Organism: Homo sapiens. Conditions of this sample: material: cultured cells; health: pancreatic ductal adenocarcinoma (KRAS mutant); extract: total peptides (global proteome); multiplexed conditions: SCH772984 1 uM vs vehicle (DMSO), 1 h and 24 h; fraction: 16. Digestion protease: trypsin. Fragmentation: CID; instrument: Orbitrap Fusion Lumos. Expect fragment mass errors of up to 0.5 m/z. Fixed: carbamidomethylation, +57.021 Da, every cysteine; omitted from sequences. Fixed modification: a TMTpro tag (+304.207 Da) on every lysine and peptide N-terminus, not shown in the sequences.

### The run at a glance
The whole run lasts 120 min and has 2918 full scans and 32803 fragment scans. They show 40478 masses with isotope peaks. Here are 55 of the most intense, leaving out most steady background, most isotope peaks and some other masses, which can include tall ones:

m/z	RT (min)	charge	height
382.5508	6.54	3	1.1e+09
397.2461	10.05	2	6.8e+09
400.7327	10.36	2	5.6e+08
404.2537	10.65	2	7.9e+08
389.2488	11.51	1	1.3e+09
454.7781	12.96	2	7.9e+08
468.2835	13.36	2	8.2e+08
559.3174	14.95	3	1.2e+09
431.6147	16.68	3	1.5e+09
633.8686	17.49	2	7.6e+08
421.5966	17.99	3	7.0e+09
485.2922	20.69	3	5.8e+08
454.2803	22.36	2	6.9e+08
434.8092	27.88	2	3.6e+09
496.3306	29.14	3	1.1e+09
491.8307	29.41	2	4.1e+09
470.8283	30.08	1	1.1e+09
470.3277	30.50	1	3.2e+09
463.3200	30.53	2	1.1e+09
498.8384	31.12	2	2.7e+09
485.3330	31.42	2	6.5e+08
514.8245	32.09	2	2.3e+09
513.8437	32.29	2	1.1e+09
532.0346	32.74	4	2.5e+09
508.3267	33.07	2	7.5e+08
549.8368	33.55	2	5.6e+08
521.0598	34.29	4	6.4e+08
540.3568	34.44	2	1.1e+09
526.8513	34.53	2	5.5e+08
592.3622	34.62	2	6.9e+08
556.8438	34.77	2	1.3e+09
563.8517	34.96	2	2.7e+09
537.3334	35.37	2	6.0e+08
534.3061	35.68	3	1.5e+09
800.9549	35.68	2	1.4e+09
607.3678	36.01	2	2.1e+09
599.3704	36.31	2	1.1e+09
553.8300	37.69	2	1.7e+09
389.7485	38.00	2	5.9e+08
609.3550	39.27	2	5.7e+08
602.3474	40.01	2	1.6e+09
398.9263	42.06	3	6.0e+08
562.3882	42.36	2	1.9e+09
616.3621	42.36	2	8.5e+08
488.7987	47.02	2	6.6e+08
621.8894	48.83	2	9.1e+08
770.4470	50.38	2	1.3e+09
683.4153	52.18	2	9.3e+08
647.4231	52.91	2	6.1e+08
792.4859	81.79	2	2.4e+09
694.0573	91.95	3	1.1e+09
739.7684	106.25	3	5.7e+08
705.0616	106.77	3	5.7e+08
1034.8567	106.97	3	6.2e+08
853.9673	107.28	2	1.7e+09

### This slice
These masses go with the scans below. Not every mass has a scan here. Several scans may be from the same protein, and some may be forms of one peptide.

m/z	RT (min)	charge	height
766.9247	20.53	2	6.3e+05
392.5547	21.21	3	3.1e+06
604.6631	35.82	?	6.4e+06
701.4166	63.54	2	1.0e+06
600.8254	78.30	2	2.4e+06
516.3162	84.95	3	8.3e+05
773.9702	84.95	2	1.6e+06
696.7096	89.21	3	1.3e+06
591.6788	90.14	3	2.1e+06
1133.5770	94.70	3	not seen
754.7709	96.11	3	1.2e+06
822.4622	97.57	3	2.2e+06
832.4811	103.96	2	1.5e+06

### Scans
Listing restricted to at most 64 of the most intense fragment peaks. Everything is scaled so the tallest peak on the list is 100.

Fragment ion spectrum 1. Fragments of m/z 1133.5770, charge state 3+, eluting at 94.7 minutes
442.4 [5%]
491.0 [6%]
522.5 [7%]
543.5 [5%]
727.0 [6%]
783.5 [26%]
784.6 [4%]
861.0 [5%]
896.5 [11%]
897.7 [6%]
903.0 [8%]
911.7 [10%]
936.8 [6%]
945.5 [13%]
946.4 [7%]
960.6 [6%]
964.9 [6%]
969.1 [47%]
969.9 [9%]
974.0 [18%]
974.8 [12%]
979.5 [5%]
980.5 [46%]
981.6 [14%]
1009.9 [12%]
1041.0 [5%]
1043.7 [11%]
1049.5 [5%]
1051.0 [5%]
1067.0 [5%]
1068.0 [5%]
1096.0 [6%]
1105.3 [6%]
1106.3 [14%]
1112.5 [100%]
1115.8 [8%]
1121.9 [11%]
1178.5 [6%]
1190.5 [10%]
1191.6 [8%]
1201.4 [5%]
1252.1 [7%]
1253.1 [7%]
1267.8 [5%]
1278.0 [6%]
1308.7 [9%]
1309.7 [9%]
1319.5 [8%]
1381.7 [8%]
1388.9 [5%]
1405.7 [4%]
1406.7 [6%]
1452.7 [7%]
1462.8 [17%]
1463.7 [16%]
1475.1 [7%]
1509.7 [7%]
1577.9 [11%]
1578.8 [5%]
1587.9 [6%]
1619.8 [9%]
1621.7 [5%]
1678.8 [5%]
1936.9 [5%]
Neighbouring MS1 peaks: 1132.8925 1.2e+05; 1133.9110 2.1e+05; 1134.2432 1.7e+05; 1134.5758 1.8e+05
Rank 1: HTGPGILSM(+15.99)ANAGPN(-17.03)TNGSQFFICTAK (low, 50%); alternatively HTGPGILSM(+15.99)AN(-17.03)AGPNTNGSQFFICTAK (very low, 10%); alternatively HTGPGILSM(+15.99)ANAGPNTN(-17.03)GSQFFICTAK (very low, 10%)
Too few site-determining ions to place the modification firmly.
Peaks accounted for, assuming the first:
969.1  b17 2+
980.5  b7
783.5  y4
1462.8  y10
1463.7  y10 M+1
981.6  b7 M+1
1043.7  y6
896.5  y5
911.7  b16 2+
1190.5  y7
1308.7  b23 2+
903.0  b16-H2O 2+
1191.6  y7 M+1
1381.7  b11-H2O
1509.7  b13-H2O
1452.7  b12-H2O
1252.1  b22 2+
897.7  y5 M+1
1105.3  b20 2+
1178.5  b21 2+
936.8  y14 2+
491.0  b7 2+
964.9  y15 2+
1267.8  b10-H2O
442.4  b1
543.5  b2
1936.9  b17
1041.0  b19 2+
1405.7  y9
784.6  y4 M+1

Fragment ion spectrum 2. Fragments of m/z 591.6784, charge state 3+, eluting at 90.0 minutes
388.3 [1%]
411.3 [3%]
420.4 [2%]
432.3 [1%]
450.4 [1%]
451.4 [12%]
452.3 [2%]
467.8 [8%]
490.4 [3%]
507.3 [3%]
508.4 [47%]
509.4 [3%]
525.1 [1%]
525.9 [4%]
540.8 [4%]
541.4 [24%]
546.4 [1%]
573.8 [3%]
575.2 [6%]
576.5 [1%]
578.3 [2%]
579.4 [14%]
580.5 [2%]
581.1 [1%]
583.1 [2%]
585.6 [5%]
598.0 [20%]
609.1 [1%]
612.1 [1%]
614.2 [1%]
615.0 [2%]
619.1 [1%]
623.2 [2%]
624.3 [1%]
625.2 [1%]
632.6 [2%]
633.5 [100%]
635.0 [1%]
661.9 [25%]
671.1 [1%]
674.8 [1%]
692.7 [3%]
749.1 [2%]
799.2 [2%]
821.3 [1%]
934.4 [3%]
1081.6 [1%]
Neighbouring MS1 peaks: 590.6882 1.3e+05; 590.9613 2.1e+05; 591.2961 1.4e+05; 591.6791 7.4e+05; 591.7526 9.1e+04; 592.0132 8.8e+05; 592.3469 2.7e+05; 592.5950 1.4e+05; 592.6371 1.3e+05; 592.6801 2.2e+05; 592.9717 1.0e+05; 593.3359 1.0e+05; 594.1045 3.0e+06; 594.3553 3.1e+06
Rank 1: ECQVLFLAGK (high, 99%)
Peaks accounted for:
633.5  b8 2+
508.4  y2
661.9  b9 2+
541.4  b6 2+
598.0  b7 2+
579.4  y3
451.4  y1
467.8  b5 2+
509.4  y2 M+1
490.4  y2-H2O
580.5  y3 M+1
452.3  y1 M+1

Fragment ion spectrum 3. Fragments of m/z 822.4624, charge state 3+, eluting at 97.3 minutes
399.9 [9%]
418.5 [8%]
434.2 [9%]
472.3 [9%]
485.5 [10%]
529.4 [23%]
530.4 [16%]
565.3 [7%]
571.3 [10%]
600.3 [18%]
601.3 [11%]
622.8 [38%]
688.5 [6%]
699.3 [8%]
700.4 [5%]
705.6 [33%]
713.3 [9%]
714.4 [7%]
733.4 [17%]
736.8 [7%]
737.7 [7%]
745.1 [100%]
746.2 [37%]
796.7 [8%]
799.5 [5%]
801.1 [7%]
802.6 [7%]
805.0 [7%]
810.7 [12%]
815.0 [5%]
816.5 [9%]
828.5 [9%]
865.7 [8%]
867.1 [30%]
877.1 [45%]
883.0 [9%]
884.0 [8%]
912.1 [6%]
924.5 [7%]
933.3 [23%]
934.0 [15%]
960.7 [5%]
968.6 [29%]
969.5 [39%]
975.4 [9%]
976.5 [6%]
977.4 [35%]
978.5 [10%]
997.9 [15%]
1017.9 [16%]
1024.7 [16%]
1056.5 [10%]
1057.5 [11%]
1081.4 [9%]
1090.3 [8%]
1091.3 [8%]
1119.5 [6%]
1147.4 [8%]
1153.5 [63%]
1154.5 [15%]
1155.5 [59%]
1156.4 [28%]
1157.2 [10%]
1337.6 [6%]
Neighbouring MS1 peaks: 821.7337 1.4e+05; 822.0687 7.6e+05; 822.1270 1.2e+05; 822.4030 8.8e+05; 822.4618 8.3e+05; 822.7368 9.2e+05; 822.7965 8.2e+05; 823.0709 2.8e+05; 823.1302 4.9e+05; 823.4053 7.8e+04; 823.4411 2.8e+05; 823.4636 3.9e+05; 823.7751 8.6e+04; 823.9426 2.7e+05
Rank 1: ILSDEDKPLFGPLPCR (high, 98%)
Peaks accounted for:
745.1  y10 2+
977.4  b6
705.6  b7 2+
867.1  y12 2+
600.3  b3-H2O
733.4  b4
1017.9  b13 2+
1024.7  y15 2+
810.7  b9 2+
978.5  b6 M+1
1056.5  y9
816.5  precursor-H2O 3+
828.5  y7-H2O
699.3  y6
802.6  y11 2+
924.5  y13 2+

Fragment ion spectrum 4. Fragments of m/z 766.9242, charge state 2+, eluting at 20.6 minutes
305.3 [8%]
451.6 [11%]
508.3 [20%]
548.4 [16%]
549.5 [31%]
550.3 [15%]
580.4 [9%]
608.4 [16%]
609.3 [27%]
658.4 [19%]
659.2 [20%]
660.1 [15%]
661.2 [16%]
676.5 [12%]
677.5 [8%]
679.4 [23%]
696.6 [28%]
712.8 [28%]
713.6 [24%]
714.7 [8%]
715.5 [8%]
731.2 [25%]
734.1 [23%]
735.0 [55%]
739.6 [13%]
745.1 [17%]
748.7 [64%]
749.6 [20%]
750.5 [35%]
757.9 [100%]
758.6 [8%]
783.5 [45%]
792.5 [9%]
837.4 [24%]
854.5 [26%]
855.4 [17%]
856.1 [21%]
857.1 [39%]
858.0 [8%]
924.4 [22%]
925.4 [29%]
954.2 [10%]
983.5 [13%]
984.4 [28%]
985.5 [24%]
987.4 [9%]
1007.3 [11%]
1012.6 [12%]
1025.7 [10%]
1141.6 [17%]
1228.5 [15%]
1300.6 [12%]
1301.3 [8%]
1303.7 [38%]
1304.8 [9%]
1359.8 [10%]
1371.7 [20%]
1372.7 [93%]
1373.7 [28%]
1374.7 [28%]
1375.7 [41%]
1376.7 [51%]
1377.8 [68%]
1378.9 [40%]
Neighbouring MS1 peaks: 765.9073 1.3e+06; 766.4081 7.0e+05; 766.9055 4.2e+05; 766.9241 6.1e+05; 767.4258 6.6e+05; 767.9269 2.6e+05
Rank 1: SESAASSTGK (high, 99%)
Peaks accounted for:
757.9  precursor-H2O 2+
783.5  y5
750.5  b5
925.4  y7
696.6  y4
609.3  y3
854.5  y6
837.4  b6
679.4  b4
924.4  b7
508.3  y2
1141.6  y9
855.4  y6 M+1
608.4  b3
661.2  b4-H2O
1012.6  y8
580.4  a3

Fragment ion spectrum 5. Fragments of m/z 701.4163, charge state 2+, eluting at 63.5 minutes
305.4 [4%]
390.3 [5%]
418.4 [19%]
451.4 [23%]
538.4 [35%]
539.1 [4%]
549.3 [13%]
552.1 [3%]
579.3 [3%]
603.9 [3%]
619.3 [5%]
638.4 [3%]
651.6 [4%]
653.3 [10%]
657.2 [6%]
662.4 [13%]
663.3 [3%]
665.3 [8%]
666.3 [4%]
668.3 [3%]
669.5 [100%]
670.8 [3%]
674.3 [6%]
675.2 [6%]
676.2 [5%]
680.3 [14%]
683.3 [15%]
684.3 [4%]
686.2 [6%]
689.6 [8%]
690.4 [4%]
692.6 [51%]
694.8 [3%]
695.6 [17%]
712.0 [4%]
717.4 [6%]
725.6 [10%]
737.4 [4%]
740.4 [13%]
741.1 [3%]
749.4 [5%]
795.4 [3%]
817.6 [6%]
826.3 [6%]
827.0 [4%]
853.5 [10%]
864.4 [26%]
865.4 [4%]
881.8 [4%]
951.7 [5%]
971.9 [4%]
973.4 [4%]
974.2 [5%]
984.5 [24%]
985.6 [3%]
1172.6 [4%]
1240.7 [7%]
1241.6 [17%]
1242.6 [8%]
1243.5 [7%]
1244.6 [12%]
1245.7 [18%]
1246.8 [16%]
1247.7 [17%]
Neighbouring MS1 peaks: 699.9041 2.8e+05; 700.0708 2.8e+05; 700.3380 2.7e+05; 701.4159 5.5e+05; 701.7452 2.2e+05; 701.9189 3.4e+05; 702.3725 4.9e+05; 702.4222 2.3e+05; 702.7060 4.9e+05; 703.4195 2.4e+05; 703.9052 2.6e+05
Rank 1: LMLSDSK (high, 99%)
Peaks accounted for:
692.6  precursor-H2O 2+
538.4  y2
864.4  b5
984.5  y6
451.4  y1
418.4  y5-H2O 2+ or b1
740.4  y4
662.4  b3
549.3  b2
653.3  y3
853.5  y5
390.3  a1
749.4  b4
865.4  b5 M+1
985.6  y6 M+1
663.3  b3 M+1

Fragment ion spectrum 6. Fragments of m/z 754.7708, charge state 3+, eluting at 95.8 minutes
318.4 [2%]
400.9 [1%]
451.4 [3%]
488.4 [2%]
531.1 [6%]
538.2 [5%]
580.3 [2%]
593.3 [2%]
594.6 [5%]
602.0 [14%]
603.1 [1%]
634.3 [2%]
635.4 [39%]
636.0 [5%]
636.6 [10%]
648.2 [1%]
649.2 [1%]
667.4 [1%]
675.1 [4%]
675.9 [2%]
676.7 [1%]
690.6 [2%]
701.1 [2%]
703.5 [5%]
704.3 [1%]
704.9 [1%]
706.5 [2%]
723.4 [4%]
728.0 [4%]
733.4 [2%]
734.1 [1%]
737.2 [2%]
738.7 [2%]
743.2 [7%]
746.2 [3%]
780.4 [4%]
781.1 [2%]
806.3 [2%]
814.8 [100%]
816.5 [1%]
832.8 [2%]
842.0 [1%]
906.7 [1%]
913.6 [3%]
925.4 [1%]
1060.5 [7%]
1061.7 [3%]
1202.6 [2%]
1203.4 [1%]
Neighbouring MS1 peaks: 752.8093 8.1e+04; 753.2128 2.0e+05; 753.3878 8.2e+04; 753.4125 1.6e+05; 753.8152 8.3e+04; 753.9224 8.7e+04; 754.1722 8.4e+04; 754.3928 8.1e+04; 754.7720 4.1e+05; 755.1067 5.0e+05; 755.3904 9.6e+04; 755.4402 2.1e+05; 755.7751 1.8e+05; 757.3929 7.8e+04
Rank 1: TTPVPLFPNENLPSK (fairly high, 90%)
Peaks accounted for:
814.8  b12 2+
635.4  y3
602.0  y8 2+
636.6  b9 2+
1060.5  b7
531.1  b7 2+
703.5  b4
538.2  y2
780.4  y11 2+
913.6  b6
451.4  y1
1061.7  b7 M+1
701.1  b10 2+

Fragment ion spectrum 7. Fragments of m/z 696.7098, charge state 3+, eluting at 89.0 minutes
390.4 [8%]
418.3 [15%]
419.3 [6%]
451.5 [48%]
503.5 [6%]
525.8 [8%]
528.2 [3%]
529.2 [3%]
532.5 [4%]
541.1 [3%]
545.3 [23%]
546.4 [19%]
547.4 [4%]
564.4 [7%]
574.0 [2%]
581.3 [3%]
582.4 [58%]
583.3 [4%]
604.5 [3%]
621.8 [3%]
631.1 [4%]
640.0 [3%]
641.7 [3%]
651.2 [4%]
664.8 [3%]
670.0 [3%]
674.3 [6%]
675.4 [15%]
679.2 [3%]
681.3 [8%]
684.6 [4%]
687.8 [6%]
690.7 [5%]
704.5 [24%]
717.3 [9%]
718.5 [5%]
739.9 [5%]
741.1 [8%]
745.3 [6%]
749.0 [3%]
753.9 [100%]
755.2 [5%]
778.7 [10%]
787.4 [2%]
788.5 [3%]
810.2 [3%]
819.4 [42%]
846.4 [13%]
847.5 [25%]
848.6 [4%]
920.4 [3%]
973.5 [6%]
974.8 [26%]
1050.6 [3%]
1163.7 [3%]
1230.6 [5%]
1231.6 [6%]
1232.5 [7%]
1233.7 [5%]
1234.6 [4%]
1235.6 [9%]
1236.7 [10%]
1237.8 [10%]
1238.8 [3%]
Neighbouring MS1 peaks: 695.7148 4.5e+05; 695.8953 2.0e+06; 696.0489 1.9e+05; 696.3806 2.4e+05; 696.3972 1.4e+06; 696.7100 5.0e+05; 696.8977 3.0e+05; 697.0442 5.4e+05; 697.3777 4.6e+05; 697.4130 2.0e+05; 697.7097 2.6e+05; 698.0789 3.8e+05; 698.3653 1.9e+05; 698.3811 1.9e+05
Rank 1: SSSQENLLDEVMK (high, 99%)
Peaks accounted for:
753.9  b11 2+
582.4  y2
451.5  y1
819.4  b12 2+
704.5  b10 2+
564.4  y2-H2O
583.3  y2 M+1
1163.7  b8
1050.6  b7

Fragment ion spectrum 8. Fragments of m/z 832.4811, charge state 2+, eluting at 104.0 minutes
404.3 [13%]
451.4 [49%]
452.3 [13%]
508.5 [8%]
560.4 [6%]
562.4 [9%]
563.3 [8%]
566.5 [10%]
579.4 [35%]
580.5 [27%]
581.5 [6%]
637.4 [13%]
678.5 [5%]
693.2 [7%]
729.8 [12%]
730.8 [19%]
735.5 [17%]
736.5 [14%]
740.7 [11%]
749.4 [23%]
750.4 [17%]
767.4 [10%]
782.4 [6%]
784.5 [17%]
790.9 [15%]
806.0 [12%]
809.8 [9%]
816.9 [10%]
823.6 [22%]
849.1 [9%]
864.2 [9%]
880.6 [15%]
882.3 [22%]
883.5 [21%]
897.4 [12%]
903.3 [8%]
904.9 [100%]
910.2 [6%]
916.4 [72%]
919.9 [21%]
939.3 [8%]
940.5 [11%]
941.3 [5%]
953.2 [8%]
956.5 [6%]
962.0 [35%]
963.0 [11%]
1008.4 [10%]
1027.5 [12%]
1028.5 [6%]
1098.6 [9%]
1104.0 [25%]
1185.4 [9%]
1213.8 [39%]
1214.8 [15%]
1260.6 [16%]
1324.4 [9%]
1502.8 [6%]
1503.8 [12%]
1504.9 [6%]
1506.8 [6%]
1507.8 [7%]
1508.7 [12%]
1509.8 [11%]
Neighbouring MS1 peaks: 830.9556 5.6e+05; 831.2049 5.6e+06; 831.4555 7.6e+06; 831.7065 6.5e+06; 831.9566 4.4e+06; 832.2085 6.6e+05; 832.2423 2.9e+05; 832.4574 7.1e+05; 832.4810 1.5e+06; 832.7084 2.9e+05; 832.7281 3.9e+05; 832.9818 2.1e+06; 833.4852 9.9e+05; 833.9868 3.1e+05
Rank 1: VSFELFADK (high, 99%)
Peaks accounted for:
451.4  y1
1213.8  b8
749.4  b4-H2O
823.6  precursor-H2O 2+
784.5  y4
1260.6  y8
1214.8  b8 M+1
880.6  b5
452.3  y1 M+1
404.3  b1
637.4  y3
897.4  y5
1027.5  b6
566.5  y2
1098.6  b7
1028.5  b6 M+1

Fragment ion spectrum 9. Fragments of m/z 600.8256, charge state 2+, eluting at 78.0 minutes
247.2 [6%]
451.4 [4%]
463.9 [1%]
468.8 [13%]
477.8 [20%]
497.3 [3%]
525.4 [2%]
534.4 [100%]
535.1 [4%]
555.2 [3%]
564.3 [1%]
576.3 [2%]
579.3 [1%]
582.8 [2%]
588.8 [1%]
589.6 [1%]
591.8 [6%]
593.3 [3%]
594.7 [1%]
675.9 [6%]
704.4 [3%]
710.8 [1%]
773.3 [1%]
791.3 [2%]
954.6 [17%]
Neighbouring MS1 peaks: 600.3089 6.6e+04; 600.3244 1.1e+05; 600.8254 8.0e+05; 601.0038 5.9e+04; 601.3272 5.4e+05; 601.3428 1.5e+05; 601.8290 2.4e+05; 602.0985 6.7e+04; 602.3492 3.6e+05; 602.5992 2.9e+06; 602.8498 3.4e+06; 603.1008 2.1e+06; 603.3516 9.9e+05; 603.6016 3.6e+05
Rank 1: GTLQSYLD (fairly high, 90%)
Peaks accounted for:
954.6  b6
247.2  y2
591.8  precursor-H2O 2+
704.4  b4
497.3  y4

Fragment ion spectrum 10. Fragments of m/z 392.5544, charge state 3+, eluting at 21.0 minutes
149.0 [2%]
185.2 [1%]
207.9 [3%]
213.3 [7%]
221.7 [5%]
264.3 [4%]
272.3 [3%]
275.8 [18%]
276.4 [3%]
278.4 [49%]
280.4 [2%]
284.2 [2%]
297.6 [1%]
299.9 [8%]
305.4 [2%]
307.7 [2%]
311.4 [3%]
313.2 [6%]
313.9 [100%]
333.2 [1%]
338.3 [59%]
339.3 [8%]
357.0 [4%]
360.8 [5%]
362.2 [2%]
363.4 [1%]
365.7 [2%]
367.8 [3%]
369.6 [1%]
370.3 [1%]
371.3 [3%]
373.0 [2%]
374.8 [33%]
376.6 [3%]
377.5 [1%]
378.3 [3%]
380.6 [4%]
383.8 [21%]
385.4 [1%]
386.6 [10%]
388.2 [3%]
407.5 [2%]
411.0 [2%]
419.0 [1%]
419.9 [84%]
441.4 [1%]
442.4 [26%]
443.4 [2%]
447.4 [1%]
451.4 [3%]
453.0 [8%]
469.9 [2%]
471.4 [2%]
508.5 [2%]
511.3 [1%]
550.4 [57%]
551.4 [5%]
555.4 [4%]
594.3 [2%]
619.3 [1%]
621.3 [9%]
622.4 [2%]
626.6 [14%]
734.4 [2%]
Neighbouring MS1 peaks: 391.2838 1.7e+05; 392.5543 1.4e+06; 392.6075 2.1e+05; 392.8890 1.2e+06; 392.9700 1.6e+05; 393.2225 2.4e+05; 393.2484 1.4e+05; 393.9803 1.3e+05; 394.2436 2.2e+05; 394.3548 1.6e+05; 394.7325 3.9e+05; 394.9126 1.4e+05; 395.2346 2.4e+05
Rank 1: HLAPDYR (fairly high, 95%)
Peaks accounted for:
313.9  b3 2+
419.9  b5 2+
338.3  y2
550.4  y4
278.4  b2 2+
442.4  b1
275.8  y4 2+
626.6  b3
386.6  precursor-H2O 3+
621.3  y5
551.4  y4 M+1
221.7  b1 2+
555.4  b2
311.4  y5 2+
367.8  y6 2+
622.4  y5 M+1
443.4  b1 M+1

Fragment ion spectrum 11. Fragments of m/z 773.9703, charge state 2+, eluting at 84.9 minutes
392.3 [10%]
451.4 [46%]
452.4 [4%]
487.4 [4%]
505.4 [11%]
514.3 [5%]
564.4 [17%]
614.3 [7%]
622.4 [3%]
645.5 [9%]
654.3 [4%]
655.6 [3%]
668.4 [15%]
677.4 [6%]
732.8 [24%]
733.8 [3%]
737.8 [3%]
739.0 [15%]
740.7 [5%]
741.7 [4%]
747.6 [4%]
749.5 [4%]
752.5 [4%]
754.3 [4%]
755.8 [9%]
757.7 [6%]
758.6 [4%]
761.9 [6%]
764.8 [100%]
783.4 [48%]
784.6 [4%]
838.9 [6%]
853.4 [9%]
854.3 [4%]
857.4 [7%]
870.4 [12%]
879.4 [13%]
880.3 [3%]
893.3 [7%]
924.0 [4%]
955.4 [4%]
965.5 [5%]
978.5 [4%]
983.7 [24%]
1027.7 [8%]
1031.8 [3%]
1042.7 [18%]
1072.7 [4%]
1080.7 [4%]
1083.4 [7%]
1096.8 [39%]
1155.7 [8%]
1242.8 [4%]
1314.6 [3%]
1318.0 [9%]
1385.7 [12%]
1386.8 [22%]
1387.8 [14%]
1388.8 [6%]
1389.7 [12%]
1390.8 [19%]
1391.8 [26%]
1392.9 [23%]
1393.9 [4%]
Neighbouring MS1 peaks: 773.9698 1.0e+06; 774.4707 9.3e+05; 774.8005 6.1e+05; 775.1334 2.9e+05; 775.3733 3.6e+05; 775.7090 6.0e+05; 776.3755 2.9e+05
Rank 1: SLYDSLIK (high, 99%)
Peaks accounted for:
783.4  b4
451.4  y1
1096.8  b7
983.7  b6
1042.7  y6
564.4  y2
668.4  b3
879.4  y5
870.4  b5
505.4  b2
392.3  b1
1155.7  y7
677.4  y3
965.5  b6-H2O
784.6  b4 M+1
452.4  y1 M+1
747.6  y4-NH3
487.4  b2-H2O
880.3  y5 M+1

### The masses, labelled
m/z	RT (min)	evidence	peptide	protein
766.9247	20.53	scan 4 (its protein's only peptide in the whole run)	SESAASSTGK	TERF2 (rests on one peptide)
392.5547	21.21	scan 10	HLAPDYR	GATM
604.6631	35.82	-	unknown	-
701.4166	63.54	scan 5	LMLSDSK	UBR2
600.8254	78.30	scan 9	GTLQSYLD	GATM
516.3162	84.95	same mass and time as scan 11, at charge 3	SLYDSLIK	CCDC88A
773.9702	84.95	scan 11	SLYDSLIK	CCDC88A
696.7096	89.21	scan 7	SSSQENLLDEVMK	CCDC88A
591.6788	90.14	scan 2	ECQVLFLAGK	UBR2
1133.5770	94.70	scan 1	HTGPGILSM(+15.99)ANAGPN(-17.03)TNGSQFFICTAK (only a guess)	PPIA, if the peptide is right
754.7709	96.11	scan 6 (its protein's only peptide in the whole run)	TTPVPLFPNENLPSK	LARP6 (rests on one peptide)
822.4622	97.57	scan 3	ILSDEDKPLFGPLPCR	UBR2
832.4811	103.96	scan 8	VSFELFADK	PPIA

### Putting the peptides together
- Scans 2, 3 and 5: 3 peptides of E3 ubiquitin-protein ligase UBR2 (UBR2, Q8IWV8). These scans cover residues 355-361, 1346-1361 and 1678-1687 of its 1755 residues.
- Scans 7 and 11: 2 peptides of Girdin (CCDC88A, Q3V6T2). These scans cover residues 1151-1158 and 1700-1712 of its 1871 residues.
- Scans 9 and 10: 2 peptides of Glycine amidinotransferase, mitochondrial (GATM, P50440). These scans cover residues 284-290 and 416-423 of its 423 residues.